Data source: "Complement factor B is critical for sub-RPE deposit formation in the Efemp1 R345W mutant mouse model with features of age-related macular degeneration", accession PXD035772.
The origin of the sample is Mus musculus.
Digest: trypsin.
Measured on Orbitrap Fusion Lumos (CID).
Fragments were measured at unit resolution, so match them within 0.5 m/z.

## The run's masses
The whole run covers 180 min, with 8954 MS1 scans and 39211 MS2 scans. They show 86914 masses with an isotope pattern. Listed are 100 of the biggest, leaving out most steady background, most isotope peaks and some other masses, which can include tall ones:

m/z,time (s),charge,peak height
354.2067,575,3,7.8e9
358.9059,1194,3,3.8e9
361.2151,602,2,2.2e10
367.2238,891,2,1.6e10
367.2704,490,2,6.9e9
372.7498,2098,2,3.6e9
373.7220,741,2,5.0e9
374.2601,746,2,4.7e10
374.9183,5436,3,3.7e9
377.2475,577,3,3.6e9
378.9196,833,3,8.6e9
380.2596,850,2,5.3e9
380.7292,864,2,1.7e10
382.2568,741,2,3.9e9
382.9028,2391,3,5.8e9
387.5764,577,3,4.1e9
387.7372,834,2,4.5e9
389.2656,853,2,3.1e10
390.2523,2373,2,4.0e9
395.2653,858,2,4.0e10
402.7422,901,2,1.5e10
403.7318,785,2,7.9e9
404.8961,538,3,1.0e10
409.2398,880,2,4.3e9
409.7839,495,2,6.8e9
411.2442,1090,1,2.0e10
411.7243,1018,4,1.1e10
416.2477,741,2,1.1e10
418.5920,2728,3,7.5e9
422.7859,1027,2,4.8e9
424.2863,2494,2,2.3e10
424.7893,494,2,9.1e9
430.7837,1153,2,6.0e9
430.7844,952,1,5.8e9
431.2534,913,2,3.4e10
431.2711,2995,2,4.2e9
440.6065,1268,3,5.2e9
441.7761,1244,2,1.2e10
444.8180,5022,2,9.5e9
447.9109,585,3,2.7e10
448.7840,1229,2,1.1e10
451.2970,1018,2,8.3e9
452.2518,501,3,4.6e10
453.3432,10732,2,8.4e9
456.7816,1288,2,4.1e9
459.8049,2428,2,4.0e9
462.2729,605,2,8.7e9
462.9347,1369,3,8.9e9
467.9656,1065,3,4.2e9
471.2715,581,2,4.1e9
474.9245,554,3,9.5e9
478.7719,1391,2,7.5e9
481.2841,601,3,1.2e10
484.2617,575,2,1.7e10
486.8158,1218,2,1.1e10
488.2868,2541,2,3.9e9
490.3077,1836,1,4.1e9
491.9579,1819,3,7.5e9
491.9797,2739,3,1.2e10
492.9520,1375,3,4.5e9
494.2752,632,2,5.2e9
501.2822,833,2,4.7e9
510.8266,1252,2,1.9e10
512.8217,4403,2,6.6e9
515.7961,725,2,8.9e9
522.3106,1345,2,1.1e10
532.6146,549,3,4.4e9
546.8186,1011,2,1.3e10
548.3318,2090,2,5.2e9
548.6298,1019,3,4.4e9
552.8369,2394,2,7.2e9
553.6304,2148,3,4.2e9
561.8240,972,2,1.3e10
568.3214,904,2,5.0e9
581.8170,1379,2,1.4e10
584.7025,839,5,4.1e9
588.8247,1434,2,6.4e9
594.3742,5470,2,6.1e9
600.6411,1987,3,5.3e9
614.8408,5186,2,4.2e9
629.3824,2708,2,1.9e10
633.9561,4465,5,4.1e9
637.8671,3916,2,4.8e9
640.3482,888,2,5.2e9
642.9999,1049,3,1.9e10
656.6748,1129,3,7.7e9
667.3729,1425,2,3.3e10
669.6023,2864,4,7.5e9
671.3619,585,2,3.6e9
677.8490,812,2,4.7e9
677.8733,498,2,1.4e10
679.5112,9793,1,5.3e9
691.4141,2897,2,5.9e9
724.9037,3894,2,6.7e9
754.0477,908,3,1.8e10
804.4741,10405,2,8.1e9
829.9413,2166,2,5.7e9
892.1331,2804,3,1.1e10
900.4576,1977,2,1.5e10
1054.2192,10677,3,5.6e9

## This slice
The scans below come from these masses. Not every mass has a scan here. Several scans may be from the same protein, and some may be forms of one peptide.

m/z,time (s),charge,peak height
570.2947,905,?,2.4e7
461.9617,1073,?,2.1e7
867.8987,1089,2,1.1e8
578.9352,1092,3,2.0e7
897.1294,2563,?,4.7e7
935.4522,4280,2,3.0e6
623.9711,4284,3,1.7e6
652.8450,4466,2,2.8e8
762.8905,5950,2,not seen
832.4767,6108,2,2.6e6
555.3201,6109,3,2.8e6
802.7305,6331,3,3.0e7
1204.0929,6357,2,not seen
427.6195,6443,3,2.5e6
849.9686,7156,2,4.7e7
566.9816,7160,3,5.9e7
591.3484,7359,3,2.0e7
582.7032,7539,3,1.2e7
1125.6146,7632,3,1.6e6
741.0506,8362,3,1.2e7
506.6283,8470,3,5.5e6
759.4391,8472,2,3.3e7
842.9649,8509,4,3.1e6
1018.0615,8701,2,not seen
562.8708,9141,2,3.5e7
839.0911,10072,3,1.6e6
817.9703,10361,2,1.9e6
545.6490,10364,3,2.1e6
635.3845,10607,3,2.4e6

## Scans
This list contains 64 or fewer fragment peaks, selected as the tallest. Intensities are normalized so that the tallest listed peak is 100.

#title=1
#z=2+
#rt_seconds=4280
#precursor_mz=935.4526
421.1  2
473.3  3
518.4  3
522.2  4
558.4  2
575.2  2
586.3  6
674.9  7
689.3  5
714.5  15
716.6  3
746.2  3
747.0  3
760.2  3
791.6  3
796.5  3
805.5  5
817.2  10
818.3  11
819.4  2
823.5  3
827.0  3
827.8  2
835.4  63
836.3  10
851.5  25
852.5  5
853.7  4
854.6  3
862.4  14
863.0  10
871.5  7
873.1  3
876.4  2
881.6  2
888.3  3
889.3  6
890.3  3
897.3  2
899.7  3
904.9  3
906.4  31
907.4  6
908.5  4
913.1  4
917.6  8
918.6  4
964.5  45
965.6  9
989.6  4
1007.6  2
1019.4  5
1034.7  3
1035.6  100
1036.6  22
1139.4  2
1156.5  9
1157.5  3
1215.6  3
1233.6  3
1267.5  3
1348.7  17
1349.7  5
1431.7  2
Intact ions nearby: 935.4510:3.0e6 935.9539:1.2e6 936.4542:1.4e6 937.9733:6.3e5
Labelled peaks: y3+ at 421.1, y4+ at 522.2, y7+ at 835.4, y8+ at 906.4, y9+ at 1019.4, y10+ at 1156.5, b2+ at 473.3, b3+ at 586.3, b4+ at 714.5, b5+ at 851.5, b6+ at 964.5, b7+ at 1035.6, b9+ at 1233.6, b10+ at 1348.7, b13++ at 862.4, y7-H2O+ at 817.2, y7-NH3+ at 818.3, y8-H2O+ at 888.3, y8-NH3+ at 889.3, y10-NH3+ at 1139.4, y11-NH3+ at 1267.5, b9-H2O+ at 1215.6, b11-H2O+ at 1431.7, a3+ at 558.4, a5+ at 823.5, a7+ at 1007.6, y7-NH3+ M+1 at 819.4, y7+ M+1 at 836.3, b5+ M+1 at 852.5, y8-NH3+ M+1 at 890.3, y8+ M+1 at 907.4, b6+ M+1 at 965.6, b7+ M+1 at 1036.6, y10+ M+1 at 1157.5, b10+ M+1 at 1349.7
Call: (+229.16)-ENIQHLAPTDTC(+57.02)NQ 0.99
From: RIKEN cDNA 5430402E10 gene (5430402E10Rik, Q9D3N5)

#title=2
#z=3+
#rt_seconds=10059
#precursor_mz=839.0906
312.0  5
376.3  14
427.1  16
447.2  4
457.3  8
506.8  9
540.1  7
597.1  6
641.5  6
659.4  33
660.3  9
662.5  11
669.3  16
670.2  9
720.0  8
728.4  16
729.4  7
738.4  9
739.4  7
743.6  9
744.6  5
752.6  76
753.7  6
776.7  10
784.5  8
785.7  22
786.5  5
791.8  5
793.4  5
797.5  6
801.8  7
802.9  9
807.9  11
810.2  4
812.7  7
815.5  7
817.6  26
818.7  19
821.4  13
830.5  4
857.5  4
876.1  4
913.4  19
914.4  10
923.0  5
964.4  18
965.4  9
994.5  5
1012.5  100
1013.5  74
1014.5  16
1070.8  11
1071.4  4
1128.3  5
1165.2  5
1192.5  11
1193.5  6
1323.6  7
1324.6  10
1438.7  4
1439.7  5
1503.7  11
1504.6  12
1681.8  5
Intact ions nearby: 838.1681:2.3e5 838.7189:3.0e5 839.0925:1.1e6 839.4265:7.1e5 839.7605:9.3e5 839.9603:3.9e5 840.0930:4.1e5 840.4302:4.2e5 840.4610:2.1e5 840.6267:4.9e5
Labelled peaks: y1+ at 376.3, y2+ at 447.2, y6+ at 964.4, y8+ at 1192.5, y11+ at 1503.7, y11++ at 752.6, y12++ at 801.8, b6+ at 784.5, b7+ at 913.4, b7++ at 457.3, b8+ at 1012.5, b8++ at 506.8, b11+ at 1323.6, b11++ at 662.5, b12+ at 1438.7, b12++ at 720.0, b13++ at 776.7, b18++ at 1070.8, y13-H2O++ at 857.5, b8-H2O+ at 994.5, b7+ M+1 at 914.4, y6+ M+1 at 965.4, b8+ M+1 at 1013.5, y8+ M+1 at 1193.5, y11+ M+1 at 1504.6
Call: (+229.16)-GPSVDVEVPDVDLEC(+57.02)P(+15.99)DAK(+229.16) 0.25; or something unlisted 0.75
From: AHNAK nucleoprotein (Ahnak, E9Q616), if the peptide is right

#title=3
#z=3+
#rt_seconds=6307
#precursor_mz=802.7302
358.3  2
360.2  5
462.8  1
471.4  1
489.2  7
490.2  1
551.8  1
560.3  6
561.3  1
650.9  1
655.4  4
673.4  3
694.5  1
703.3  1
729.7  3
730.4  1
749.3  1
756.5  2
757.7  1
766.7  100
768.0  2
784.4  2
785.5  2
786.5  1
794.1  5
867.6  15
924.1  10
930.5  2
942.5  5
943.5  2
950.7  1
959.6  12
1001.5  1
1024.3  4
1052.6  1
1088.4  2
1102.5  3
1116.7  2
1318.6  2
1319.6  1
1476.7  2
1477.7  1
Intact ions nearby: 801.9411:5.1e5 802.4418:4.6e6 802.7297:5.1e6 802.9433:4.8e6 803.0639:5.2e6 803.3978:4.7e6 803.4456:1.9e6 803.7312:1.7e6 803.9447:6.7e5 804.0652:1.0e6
Labelled peaks: y3+ at 360.2, y4+ at 489.2, y5+ at 560.3, y6+ at 673.4, y8+ at 930.5, b1+ at 358.3, b4+ at 655.4, b7+ at 942.5, b8+ at 1102.5, b10+ at 1318.6, b12+ at 1476.7, b15++ at 924.1, b16++ at 959.6, b17++ at 1024.3, b19++ at 1116.7, y7-H2O+ at 784.4, b12-H2O++ at 729.7, b13-H2O++ at 794.1, b14++ or y16-H2O++ at 867.6, y4+ M+1 at 490.2, y5+ M+1 at 561.3, b7+ M+1 at 943.5, b10+ M+1 at 1319.6, b12+ M+1 at 1477.7
Call: (+229.16)-QPTVTSVC(+57.02)SESAQELAEGQR 0.99
From: PDZ and LIM domain protein 5 (Pdlim5, Q8CI51)

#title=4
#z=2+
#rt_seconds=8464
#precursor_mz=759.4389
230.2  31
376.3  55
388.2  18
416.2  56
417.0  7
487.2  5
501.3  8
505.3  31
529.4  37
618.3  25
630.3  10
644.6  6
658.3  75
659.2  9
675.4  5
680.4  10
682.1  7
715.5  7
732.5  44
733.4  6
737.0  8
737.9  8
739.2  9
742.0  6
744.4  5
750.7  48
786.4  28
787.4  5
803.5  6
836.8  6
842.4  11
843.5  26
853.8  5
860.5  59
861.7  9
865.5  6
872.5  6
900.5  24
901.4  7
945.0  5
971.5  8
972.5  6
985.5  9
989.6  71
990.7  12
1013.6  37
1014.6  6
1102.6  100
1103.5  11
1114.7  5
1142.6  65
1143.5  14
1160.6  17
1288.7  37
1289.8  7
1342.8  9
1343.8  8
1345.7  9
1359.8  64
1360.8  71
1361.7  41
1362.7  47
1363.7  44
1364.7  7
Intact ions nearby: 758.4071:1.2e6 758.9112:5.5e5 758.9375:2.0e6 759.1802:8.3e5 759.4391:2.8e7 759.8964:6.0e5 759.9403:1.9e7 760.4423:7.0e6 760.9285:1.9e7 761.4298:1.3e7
Labelled peaks: y1+ at 376.3, y2+ at 505.3, y3+ at 618.3, y4+ at 732.5, y5+ at 860.5, y6+ at 989.6, y7+ at 1102.6, b1+ at 416.2, b2+ at 529.4, b3+ at 658.3, b4+ at 786.4, b5+ at 900.5, b6+ at 1013.6, b7+ at 1142.6, y4-NH3+ at 715.5, y5-H2O+ at 842.4, y5-NH3+ at 843.5, y6-H2O+ at 971.5, a1+ at 388.2, a2+ at 501.3, a3+ at 630.3, a5+ at 872.5, a6+ at 985.5, a7+ at 1114.7, p-H2O++ at 750.7, b1+ M+1 at 417.0, b3+ M+1 at 659.2, y4+ M+1 at 733.4, b4+ M+1 at 787.4, b5+ M+1 at 901.4, y6+ M+1 at 990.7, b6+ M+1 at 1014.6, y7+ M+1 at 1103.5, b7+ M+1 at 1143.5
Call: (+229.16)-WLEQNLEK(+229.16) 0.99
From: Cyclic nucleotide-gated channel beta-1 (Cngb1, E1AZ71)

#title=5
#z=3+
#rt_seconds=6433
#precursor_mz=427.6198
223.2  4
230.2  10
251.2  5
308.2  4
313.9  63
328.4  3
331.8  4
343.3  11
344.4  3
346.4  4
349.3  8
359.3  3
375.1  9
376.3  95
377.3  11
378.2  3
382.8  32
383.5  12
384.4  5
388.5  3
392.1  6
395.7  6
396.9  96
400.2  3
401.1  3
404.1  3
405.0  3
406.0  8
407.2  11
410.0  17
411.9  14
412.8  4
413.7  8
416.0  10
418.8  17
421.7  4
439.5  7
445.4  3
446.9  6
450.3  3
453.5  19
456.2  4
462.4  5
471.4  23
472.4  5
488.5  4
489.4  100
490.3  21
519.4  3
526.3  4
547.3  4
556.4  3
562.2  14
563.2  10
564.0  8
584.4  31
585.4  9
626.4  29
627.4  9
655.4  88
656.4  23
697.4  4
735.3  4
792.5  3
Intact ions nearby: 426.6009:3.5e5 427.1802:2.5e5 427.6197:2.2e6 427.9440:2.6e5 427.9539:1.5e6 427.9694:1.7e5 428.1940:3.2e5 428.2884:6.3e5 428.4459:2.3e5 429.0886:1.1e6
Labelled peaks: y1+ at 376.3, y2+ at 489.4, y3+ at 626.4, y4+ at 697.4, y4++ at 349.3, y5++ at 406.0, b1+ at 343.3, b2+ at 471.4, b3+ at 584.4, b4+ at 655.4, b5+ at 792.5, b5++ at 396.9, b6++ at 453.5, y1-NH3+ at 359.3, a3+ at 556.4, y6+++ or y3++ at 313.9, y1+ M+1 at 377.3, y2+ M+1 at 490.3, b3+ M+1 at 585.4, y3+ M+1 at 627.4, b4+ M+1 at 656.4
Call: (+229.16)-LQLAHLK(+229.16) 0.65; or (+229.16)-LQIAHLK(+229.16) 0.15; or (+229.16)-IQLAHLK(+229.16) 0.15
Mass alone cannot separate the I and L versions.
From: DNA replication ATP-dependent helicase/nuclease DNA2 (Dna2, Q6ZQJ5) (or a close relative)

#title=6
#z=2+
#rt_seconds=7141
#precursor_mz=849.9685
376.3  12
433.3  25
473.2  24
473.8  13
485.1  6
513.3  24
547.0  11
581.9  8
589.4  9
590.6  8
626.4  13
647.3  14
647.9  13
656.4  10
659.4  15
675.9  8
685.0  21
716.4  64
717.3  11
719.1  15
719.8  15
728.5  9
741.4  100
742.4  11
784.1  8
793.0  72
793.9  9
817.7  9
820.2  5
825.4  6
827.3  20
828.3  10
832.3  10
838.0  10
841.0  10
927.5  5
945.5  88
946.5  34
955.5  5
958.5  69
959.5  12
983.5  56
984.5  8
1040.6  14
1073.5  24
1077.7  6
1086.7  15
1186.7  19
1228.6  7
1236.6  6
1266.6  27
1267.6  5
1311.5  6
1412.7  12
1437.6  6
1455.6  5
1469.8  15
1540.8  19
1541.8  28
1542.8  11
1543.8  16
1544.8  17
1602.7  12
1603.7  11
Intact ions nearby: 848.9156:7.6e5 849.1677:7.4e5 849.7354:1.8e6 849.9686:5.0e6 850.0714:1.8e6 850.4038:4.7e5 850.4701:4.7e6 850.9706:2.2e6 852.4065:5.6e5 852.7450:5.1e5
Labelled peaks: y1+ at 376.3, y2+ at 433.3, y4+ at 659.4, y5+ at 716.4, y7+ at 958.5, y8+ at 1073.5, y9+ at 1186.7, y11+ at 1412.7, b3+ at 513.3, b4+ at 626.4, b5+ at 741.4, b7+ at 983.5, b8+ at 1040.6, b10+ at 1266.6, a7+ at 955.5, p-H2O++ at 841.0, y5+ M+1 at 717.3, b5+ M+1 at 742.4, y7+ M+1 at 959.5, b7+ M+1 at 984.5, b10+ M+1 at 1267.6
Call: (+229.16)-GPEIDIEGPEGK(+229.16) 0.99
From: AHNAK nucleoprotein (Ahnak, E9Q616)

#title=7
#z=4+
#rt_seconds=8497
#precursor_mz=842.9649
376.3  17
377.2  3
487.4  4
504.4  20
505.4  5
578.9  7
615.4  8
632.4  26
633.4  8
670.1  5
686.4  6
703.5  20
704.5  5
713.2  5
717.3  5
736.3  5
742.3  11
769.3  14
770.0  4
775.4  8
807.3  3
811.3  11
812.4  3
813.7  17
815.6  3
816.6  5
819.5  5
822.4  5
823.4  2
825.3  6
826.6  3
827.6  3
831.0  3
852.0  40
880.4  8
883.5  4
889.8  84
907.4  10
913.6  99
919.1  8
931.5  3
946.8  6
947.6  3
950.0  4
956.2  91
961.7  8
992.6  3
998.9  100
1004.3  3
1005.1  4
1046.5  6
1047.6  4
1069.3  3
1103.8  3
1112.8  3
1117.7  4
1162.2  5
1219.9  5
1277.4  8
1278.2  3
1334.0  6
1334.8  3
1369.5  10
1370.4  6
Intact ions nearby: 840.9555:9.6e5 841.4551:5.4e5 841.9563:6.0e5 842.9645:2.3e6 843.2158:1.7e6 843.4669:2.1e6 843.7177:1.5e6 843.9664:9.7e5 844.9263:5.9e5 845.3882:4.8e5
Labelled peaks: y1+ at 376.3, y2+ at 504.4, y3+ at 632.4, y4+ at 703.5, y5+ at 816.6, y6+ at 931.5, y7+ at 1046.5, b12++ at 1069.3, b13++ at 1112.8, b13+++ at 742.3, b14++ at 1162.2, b15++ at 1219.9, b15+++ at 813.7, b16++ at 1277.4, b16+++ at 852.0, b17+++ at 889.8, b18++ at 1369.5, b19+++ at 956.2, b20+++ at 998.9, y3-NH3+ at 615.4, y4-NH3+ at 686.4, b14-H2O+++ at 769.3, b18-H2O+++ at 907.4, b18+++ or y6-H2O+ at 913.6, y1+ M+1 at 377.2, y2+ M+1 at 505.4, y3+ M+1 at 633.4, y4+ M+1 at 704.5, y7+ M+1 at 1047.6
Call: (+229.16)-K(+229.16)K(+229.16)PDYLPYAEDESVDDLAQQK(+229.16) 0.99
From: U4/U6.U5 tri-snRNP-associated protein 1 (Sart1, Q9Z315)

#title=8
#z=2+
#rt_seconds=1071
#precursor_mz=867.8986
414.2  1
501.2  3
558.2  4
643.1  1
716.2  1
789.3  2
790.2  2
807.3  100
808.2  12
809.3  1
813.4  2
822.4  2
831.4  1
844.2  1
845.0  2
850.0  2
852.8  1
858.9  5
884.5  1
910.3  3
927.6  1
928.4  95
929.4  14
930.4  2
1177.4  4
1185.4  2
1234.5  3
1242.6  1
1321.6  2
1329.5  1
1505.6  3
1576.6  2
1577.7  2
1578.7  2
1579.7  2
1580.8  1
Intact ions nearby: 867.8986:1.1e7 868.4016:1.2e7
Labelled peaks: y8+ at 807.3, y12+ at 1177.4, y13+ at 1234.5, y14+ at 1321.6, b2+ at 414.2, b3+ at 501.2, b4+ at 558.2, b7+ at 813.4, b8+ at 928.4, b11+ at 1242.6, b12+ at 1329.5, y8-H2O+ at 789.3, b8-H2O+ at 910.3, p-H2O++ at 858.9, y8+ M+1 at 808.2, b8+ M+1 at 929.4
Call: (+229.16)-PSSGPGTDPC(+57.02)GSSSGR 0.99
From: 5,6-dihydroxyindole-2-carboxylic acid oxidase (Tyrp1, P07147)

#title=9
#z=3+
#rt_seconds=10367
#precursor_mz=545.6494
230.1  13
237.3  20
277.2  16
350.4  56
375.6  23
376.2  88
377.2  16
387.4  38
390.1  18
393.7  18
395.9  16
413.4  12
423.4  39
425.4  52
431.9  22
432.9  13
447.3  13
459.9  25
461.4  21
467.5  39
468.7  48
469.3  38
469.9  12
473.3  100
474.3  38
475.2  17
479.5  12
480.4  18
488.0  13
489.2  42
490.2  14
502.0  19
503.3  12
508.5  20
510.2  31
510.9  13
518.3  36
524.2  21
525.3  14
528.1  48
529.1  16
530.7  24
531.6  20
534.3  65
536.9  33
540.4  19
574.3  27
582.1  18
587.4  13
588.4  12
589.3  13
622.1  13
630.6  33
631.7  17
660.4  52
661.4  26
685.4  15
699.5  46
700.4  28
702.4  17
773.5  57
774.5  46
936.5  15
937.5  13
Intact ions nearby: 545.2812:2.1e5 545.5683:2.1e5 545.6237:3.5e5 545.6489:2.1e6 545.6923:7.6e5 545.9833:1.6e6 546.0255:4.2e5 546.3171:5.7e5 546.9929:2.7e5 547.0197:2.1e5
Labelled peaks: y1+ at 376.2, y2+ at 473.3, y2++ at 237.3, y3+ at 587.4, y4+ at 702.4, y5++ at 431.9, b3+ at 589.3, b4+ at 660.4, b5+ at 773.5, b5++ at 387.4, b6++ at 467.5, b9++ at 630.6, y4-NH3+ at 685.4, y1+ M+1 at 377.2, y2+ M+1 at 474.3, b4+ M+1 at 661.4
Call: (+229.16)-VFLALC(+57.02)DNPK(+229.16) 0.99
From: Protein unc-45 homolog B (Unc45b, Q8CGY6)

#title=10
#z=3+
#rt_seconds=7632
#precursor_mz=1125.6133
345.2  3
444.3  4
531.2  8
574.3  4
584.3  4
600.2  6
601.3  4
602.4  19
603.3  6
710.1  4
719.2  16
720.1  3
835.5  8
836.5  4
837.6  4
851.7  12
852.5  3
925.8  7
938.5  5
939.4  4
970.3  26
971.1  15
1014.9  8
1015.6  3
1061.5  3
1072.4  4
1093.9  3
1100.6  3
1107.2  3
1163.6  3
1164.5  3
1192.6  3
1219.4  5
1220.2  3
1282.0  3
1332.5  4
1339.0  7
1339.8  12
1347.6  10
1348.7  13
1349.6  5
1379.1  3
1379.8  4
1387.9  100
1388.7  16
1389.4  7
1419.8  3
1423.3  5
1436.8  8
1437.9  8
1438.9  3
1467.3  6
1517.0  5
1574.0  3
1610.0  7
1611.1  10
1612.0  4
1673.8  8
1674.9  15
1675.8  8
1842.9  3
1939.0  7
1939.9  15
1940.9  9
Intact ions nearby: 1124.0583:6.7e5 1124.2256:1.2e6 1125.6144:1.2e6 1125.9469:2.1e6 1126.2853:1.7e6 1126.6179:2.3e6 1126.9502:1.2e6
Labelled peaks: y5+ at 600.2, y8+ at 938.5, y10+ at 1163.6, y12+ at 1347.6, y15+ at 1673.8, y15++ at 837.6, y18+ at 1939.0, y18++ at 970.3, y20++ at 1192.6, b1+ at 345.2, b2+ at 444.3, b3+ at 531.2, b4+ at 602.4, b10++ at 719.2, b13++ at 851.7, b16++ at 1014.9, b20++ at 1219.4, b4-H2O+ at 584.3, b10-NH3+ at 1419.8, a4+ at 574.3, b4+ M+1 at 603.3
Call: (+229.16)-DVSAPPPVSK(+229.16)PPAPTQPSPQPQIPC(+57.02)PAR 0.90
From: Pyruvate dehydrogenase protein X component, mitochondrial (Pdhx, Q8BKZ9)

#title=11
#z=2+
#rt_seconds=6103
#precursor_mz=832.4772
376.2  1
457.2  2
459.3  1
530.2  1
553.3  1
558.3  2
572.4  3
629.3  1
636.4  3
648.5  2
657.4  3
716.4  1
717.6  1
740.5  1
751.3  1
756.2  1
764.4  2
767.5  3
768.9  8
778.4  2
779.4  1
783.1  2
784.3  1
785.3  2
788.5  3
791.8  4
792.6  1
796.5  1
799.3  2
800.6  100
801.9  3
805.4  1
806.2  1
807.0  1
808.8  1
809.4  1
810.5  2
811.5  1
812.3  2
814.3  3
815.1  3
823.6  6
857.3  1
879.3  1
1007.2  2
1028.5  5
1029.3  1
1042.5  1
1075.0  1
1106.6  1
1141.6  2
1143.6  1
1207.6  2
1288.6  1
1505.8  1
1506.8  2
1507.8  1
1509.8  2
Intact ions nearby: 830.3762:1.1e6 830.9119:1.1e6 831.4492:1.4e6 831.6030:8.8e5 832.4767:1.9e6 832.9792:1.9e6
Labelled peaks: y3+ at 636.4, b3+ at 558.3, b4+ at 657.4, b5+ at 785.3, b7+ at 1028.5, b5-H2O+ at 767.5, p-H2O++ at 823.6, b7+ M+1 at 1029.3
Call: (+229.16)-NLTVQQDIM(+15.99)K(+229.16) 0.99
From: Hydroxyacylglutathione hydrolase, mitochondrial (Hagh, Q99KB8)

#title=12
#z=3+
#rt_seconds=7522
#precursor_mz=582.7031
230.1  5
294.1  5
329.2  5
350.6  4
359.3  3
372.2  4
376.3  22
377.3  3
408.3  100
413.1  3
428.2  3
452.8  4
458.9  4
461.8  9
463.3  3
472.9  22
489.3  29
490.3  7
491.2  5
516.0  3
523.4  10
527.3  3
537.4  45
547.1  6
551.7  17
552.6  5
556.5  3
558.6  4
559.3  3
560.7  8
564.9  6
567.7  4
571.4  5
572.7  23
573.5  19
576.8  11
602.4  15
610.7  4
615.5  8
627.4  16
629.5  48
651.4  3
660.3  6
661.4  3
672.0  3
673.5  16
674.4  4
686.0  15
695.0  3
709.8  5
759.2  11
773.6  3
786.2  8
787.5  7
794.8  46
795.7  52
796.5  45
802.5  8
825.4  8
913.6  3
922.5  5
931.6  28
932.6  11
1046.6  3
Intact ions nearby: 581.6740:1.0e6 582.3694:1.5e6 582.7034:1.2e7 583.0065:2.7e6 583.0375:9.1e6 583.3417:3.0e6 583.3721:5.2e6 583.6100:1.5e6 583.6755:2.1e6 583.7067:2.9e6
Labelled peaks: y1+ at 376.3, y2+ at 489.3, y3+ at 602.4, y4+ at 673.5, y5+ at 802.5, y6+ at 931.6, y7+ at 1046.6, b3++ at 408.3, b4++ at 472.9, b5++ at 537.4, b6++ at 572.7, b7++ at 629.5, b8++ at 686.0, y6-H2O+ at 913.6, a1+ at 559.3, a3+ at 787.5, p-H2O+++ at 576.8, y1+ M+1 at 377.3, y2+ M+1 at 490.3, y4+ M+1 at 674.4, y6+ M+1 at 932.6
Call: (+229.16)-K(+229.16)LDEEALLK(+229.16) 0.99
From: U4/U6.U5 tri-snRNP-associated protein 1 (Sart1, Q9Z315)

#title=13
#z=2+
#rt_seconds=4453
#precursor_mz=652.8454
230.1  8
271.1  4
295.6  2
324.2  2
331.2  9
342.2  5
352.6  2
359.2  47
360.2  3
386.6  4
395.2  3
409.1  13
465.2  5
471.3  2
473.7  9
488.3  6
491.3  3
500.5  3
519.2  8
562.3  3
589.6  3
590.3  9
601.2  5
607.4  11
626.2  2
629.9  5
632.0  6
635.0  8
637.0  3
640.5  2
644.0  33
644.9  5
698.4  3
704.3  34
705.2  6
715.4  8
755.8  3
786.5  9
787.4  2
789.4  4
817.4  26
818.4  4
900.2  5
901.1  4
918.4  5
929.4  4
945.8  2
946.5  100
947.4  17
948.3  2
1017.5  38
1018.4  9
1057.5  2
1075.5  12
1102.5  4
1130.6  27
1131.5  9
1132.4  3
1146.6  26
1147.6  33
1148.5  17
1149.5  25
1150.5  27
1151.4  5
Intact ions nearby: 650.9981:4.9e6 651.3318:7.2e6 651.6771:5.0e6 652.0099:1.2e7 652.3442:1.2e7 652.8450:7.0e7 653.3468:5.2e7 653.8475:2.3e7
Labelled peaks: y4+ at 488.3, y6+ at 715.4, y7+ at 786.5, y8+ at 946.5, y8++ at 473.7, b2+ at 519.2, b3+ at 590.3, b4+ at 704.3, b5+ at 817.4, b7+ at 1017.5, b8+ at 1130.6, y2-NH3+ at 271.1, y3-NH3+ at 342.2, y4-NH3+ at 471.3, y6-NH3+ at 698.4, a1+ at 331.2, a2+ at 491.3, a3+ at 562.3, a5+ at 789.4, a6+ at 918.4, a8+ at 1102.5, y3+ or b1+ at 359.2, p-H2O++ at 644.0, b4+ M+1 at 705.2, y7+ M+1 at 787.4, b5+ M+1 at 818.4, y8+ M+1 at 947.4, b7+ M+1 at 1018.4, b8+ M+1 at 1131.5
Call: (+229.16)-EC(+57.02)ANIEALR 0.99
From: 5,6-dihydroxyindole-2-carboxylic acid oxidase (Tyrp1, P07147)

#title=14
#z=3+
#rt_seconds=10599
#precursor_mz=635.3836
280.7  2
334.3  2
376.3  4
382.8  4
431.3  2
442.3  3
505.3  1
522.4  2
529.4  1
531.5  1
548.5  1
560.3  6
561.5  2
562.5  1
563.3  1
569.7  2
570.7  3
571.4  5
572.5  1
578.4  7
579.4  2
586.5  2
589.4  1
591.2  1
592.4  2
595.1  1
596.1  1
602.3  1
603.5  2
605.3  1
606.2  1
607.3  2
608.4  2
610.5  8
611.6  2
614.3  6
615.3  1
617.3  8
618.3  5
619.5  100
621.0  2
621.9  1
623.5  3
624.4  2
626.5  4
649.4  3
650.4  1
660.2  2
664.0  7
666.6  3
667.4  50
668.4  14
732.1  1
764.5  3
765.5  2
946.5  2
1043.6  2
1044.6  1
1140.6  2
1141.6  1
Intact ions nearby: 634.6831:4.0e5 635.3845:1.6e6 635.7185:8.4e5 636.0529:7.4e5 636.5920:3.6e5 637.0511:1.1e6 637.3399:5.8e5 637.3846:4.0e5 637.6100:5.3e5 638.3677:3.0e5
Labelled peaks: y1+ at 376.3, y2+ at 578.4, y7+ at 1043.6, y8+ at 1140.6, y8++ at 570.7, y9++ at 619.5, b2+ at 442.3, b4+ at 667.4, b5+ at 764.5, b6++ at 431.3, b11++ at 664.0, y2-H2O+ at 560.3, y9-H2O++ at 610.5, y2-H2O+ M+1 at 561.5, y2+ M+1 at 579.4, b4+ M+1 at 668.4, b5+ M+1 at 765.5, y7+ M+1 at 1044.6, y8+ M+1 at 1141.6
Call: (+229.16)-VLPQPPPPSLAW(+15.99)K(+229.16) 0.90
From: Cyclic nucleotide-gated channel beta-1 (Cngb1, E1AZ71)

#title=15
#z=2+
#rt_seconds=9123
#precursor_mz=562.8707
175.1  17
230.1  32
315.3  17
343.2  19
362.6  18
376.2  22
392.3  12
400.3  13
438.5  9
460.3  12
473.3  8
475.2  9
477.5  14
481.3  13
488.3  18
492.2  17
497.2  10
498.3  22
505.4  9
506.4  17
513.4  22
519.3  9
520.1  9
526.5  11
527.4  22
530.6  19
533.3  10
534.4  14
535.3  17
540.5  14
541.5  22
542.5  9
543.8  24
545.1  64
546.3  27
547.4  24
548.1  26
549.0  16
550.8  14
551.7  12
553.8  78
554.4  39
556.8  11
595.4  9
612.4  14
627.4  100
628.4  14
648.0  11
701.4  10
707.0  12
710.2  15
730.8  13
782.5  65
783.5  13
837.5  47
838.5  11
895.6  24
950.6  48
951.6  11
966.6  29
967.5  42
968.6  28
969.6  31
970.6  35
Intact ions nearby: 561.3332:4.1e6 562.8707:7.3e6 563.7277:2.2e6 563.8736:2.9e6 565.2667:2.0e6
Labelled peaks: y1+ at 175.1, y4+ at 498.3, y5+ at 612.4, y7+ at 782.5, b1+ at 343.2, b2+ at 400.3, b3+ at 513.4, b4+ at 627.4, b6+ at 837.5, b7+ at 950.6, y4-NH3+ at 481.3, y5-NH3+ at 595.4, a1+ at 315.3, p-H2O++ at 553.8, b4+ M+1 at 628.4, y7+ M+1 at 783.5, b6+ M+1 at 838.5, b7+ M+1 at 951.6
Call: (+229.16)-LGINPLLR 0.99
From: Cyclic nucleotide-gated channel beta-1 (Cngb1, E1AZ71)

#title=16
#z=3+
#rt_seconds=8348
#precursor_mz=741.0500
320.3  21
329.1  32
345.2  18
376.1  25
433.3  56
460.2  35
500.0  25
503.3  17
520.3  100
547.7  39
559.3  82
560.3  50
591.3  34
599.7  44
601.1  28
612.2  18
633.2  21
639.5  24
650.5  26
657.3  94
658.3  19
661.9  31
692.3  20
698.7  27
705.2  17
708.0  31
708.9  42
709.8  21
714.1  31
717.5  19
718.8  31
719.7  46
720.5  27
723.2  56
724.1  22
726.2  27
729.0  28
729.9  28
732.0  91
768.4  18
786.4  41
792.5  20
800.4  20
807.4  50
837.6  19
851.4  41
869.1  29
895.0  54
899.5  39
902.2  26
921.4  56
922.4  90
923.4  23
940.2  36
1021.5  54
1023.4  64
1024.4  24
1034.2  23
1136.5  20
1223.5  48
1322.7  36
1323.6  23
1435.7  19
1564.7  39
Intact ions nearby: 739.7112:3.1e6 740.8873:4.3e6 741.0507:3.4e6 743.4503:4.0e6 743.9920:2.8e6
Labelled peaks: y2+ at 433.3, y3+ at 520.3, y4++ at 329.1, y5+ at 786.4, y6+ at 899.5, y7++ at 500.0, y9++ at 599.7, y11++ at 708.0, b1+ at 345.2, b3+ at 591.3, b4+ at 692.3, b5+ at 807.4, b7+ at 1023.4, b8++ at 547.7, b9+ at 1223.5, b9++ at 612.2, b10+ at 1322.7, b10++ at 661.9, b11+ at 1435.7, b11++ at 718.8, b12+ at 1564.7, b13++ at 851.4, b14++ at 895.0, y3-NH3+ at 503.3, y5-H2O+ at 768.4, y4+ or y10++ at 657.3, b7+ M+1 at 1024.4, b10+ M+1 at 1323.6
Call: (+229.16)-DFVTDTDAEVLEHSGK(+229.16) 0.99
From: Transcriptional regulator ATRX (Atrx, Q61687)

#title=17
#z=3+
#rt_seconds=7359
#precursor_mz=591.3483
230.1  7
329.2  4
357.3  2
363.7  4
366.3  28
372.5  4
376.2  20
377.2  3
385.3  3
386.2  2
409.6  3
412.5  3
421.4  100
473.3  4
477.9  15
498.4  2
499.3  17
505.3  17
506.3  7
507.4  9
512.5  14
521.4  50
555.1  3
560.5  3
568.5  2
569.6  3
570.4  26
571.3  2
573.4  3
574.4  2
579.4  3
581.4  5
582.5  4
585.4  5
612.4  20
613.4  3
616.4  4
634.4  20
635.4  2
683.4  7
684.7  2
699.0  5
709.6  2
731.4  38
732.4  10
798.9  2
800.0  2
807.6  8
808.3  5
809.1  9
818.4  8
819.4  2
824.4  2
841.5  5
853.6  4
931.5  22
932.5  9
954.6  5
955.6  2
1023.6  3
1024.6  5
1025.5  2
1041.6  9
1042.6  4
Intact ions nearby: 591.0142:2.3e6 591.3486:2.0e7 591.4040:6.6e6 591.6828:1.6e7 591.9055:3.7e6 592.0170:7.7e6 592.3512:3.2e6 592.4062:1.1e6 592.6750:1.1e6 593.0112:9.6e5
Labelled peaks: y1+ at 376.2, y2+ at 505.3, y4+ at 731.4, y4++ at 366.3, y5+ at 818.4, y6+ at 931.5, b4++ at 363.7, b5+ at 841.5, b5++ at 421.4, b6+ at 954.6, b6++ at 477.9, b7+ at 1041.6, b7++ at 521.4, b10++ at 699.0, y3-H2O+ at 616.4, b7-H2O+ at 1023.6, b7-H2O++ at 512.5, y3+ or b9++ at 634.4, y1+ M+1 at 377.2, y2+ M+1 at 506.3, y4+ M+1 at 732.4, y5+ M+1 at 819.4, y6+ M+1 at 932.5, b6+ M+1 at 955.6, b7+ M+1 at 1042.6
Call: (+229.16)-RNLLDLSPEEK(+229.16) 0.99
From: 5,6-dihydroxyindole-2-carboxylic acid oxidase (Tyrp1, P07147)

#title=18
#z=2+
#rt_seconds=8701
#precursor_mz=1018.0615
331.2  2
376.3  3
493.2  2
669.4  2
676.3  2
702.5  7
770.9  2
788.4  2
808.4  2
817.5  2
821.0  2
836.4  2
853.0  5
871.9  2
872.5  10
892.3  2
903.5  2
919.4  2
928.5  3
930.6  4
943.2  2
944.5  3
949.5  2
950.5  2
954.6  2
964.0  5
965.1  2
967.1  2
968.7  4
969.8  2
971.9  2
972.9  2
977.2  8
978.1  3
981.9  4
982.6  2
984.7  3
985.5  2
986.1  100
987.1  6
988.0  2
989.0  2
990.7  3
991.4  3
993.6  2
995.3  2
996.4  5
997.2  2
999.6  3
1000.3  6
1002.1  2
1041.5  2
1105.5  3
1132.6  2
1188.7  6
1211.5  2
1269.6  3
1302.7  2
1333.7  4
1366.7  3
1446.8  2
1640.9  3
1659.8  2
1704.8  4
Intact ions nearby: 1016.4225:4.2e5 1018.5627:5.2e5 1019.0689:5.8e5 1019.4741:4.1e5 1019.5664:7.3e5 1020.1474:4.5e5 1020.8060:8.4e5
Labelled peaks: y1+ at 376.3, y4+ at 702.5, y5+ at 817.5, y6+ at 930.6, y8+ at 1132.6, y10+ at 1366.7, y13+ at 1704.8, y13++ at 853.0, b1+ at 331.2, b4+ at 669.4, b6+ at 903.5, b8+ at 1105.5, b10+ at 1333.7, b11+ at 1446.8, b13+ at 1659.8
Call: (+229.16)-TPQISM(+15.99)SDIDLNVK(+229.16) 0.90
From: AHNAK nucleoprotein (Ahnak, E9Q616)

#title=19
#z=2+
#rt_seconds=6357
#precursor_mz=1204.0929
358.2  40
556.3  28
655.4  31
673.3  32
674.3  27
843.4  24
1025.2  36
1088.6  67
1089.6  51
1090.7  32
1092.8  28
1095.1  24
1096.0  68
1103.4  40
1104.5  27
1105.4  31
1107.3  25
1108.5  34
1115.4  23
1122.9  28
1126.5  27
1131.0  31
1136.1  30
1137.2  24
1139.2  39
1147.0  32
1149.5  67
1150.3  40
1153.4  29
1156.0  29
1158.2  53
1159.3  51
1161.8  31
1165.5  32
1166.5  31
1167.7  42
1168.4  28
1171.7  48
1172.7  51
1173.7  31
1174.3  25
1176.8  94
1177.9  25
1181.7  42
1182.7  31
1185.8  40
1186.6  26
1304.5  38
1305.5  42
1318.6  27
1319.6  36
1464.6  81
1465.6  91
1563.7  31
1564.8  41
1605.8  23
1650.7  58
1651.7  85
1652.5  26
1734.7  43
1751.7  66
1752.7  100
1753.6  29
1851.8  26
Labelled peaks: y6+ at 673.3, y10+ at 1088.6, y12+ at 1304.5, y13+ at 1464.6, y14+ at 1563.7, y15+ at 1650.7, y16+ at 1751.7, y19++ at 1025.2, b1+ at 358.2, b3+ at 556.3, b4+ at 655.4, b6+ at 843.4, b10+ at 1318.6, b9-H2O+ at 1171.7, b9-NH3+ at 1172.7, y10+ M+1 at 1089.6, b9-NH3+ M+1 at 1173.7, y13+ M+1 at 1465.6
Call: (+229.16)-QPTVTSVC(+57.02)SESAQELAEGQR selected as M+1 0.90
From: PDZ and LIM domain protein 5 (Pdlim5, Q8CI51)

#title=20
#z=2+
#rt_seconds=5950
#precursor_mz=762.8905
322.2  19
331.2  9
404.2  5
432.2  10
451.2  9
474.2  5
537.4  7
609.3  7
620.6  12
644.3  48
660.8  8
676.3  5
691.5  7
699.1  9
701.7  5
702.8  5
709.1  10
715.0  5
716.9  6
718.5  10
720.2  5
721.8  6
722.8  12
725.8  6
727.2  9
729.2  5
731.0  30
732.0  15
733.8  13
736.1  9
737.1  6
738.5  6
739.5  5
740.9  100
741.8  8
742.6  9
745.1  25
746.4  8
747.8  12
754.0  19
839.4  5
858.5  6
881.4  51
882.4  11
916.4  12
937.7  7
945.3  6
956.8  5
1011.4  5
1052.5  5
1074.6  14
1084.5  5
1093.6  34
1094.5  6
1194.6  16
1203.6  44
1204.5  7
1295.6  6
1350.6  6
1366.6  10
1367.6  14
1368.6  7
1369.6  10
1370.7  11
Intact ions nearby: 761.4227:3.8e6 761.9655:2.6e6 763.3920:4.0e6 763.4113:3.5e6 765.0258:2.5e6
Labelled peaks: y2+ at 322.2, y3+ at 451.2, y7+ at 881.4, y9+ at 1093.6, y10+ at 1194.6, b1+ at 331.2, b2+ at 432.2, b4+ at 644.3, b6+ at 858.5, b8+ at 1074.6, b9+ at 1203.6, b10+ at 1350.6, a2+ at 404.2, p-H2O++ at 754.0, y7+ M+1 at 882.4, y9+ M+1 at 1094.5, b9+ M+1 at 1204.5
Call: (+229.16)-TTPDLTSEEFR 0.99
From: UPF0488 protein C8orf33 homolog (Q3U6N9)

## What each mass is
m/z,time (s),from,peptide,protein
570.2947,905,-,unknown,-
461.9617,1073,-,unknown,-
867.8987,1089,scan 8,(+229.16)-PSSGPGTDPC(+57.02)GSSSGR,Tyrp1
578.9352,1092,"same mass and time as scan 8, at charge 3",(+229.16)-PSSGPGTDPC(+57.02)GSSSGR,Tyrp1
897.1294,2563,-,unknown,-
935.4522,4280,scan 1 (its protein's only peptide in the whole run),(+229.16)-ENIQHLAPTDTC(+57.02)NQ,RIKEN cDNA 5430402E10 gene (Q9D3N5) (rests on one peptide)
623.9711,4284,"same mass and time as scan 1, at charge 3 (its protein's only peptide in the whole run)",(+229.16)-ENIQHLAPTDTC(+57.02)NQ,RIKEN cDNA 5430402E10 gene (Q9D3N5) (rests on one peptide)
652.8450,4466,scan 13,(+229.16)-EC(+57.02)ANIEALR,Tyrp1
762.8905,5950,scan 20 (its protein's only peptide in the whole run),(+229.16)-TTPDLTSEEFR,UPF0488 protein C8orf33 homolog (Q3U6N9) (rests on one peptide)
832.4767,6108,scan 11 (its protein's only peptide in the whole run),(+229.16)-NLTVQQDIM(+15.99)K(+229.16),Hagh (rests on one peptide)
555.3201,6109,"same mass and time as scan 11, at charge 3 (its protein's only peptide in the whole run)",(+229.16)-NLTVQQDIM(+15.99)K(+229.16),Hagh (rests on one peptide)
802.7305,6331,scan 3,(+229.16)-QPTVTSVC(+57.02)SESAQELAEGQR,Pdlim5
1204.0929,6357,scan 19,(+229.16)-QPTVTSVC(+57.02)SESAQELAEGQR selected as M+1,Pdlim5
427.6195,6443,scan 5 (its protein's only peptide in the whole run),(+229.16)-LQLAHLK(+229.16) (I or L uncertain),Dna2 (or a close relative) (rests on one peptide)
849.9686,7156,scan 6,(+229.16)-GPEIDIEGPEGK(+229.16),Ahnak
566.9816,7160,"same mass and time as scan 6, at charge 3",(+229.16)-GPEIDIEGPEGK(+229.16),Ahnak
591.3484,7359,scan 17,(+229.16)-RNLLDLSPEEK(+229.16),Tyrp1
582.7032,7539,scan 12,(+229.16)-K(+229.16)LDEEALLK(+229.16),Sart1
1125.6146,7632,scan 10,(+229.16)-DVSAPPPVSK(+229.16)PPAPTQPSPQPQIPC(+57.02)PAR,Pdhx
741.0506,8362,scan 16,(+229.16)-DFVTDTDAEVLEHSGK(+229.16),Atrx
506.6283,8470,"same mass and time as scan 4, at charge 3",(+229.16)-WLEQNLEK(+229.16),Cngb1
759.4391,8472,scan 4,(+229.16)-WLEQNLEK(+229.16),Cngb1
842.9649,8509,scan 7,(+229.16)-K(+229.16)K(+229.16)PDYLPYAEDESVDDLAQQK(+229.16),Sart1
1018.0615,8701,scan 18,(+229.16)-TPQISM(+15.99)SDIDLNVK(+229.16),Ahnak
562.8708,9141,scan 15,(+229.16)-LGINPLLR,Cngb1
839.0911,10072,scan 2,(+229.16)-GPSVDVEVPDVDLEC(+57.02)P(+15.99)DAK(+229.16) (only a guess),"Ahnak, if the peptide is right"
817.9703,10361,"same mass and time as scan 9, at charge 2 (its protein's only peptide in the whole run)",(+229.16)-VFLALC(+57.02)DNPK(+229.16),Unc45b (rests on one peptide)
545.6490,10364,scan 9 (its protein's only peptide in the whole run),(+229.16)-VFLALC(+57.02)DNPK(+229.16),Unc45b (rests on one peptide)
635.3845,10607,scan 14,(+229.16)-VLPQPPPPSLAW(+15.99)K(+229.16),Cngb1

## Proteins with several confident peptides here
- Scans 4, 14 and 15: 3 peptides of Cyclic nucleotide-gated channel beta-1 (Cngb1, E1AZ71). These scans cover residues 201-221 and 831-838 of its 1325 residues.
- Scans 6 and 18: 2 peptides of AHNAK nucleoprotein (Ahnak, E9Q616). These scans cover residues 4268-4279 and 4294-4307 of its 5656 residues. Scan 2 may belong here too.
- Scans 7 and 12: 2 peptides of U4/U6.U5 tri-snRNP-associated protein 1 (Sart1, Q9Z315). These scans cover residues 309-329 and 755-763 of its 806 residues.
- Scans 8, 13 and 17: 3 peptides of 5,6-dihydroxyindole-2-carboxylic acid oxidase (Tyrp1, P07147). These scans cover residues 29-37, 47-62 and 131-141 of its 537 residues.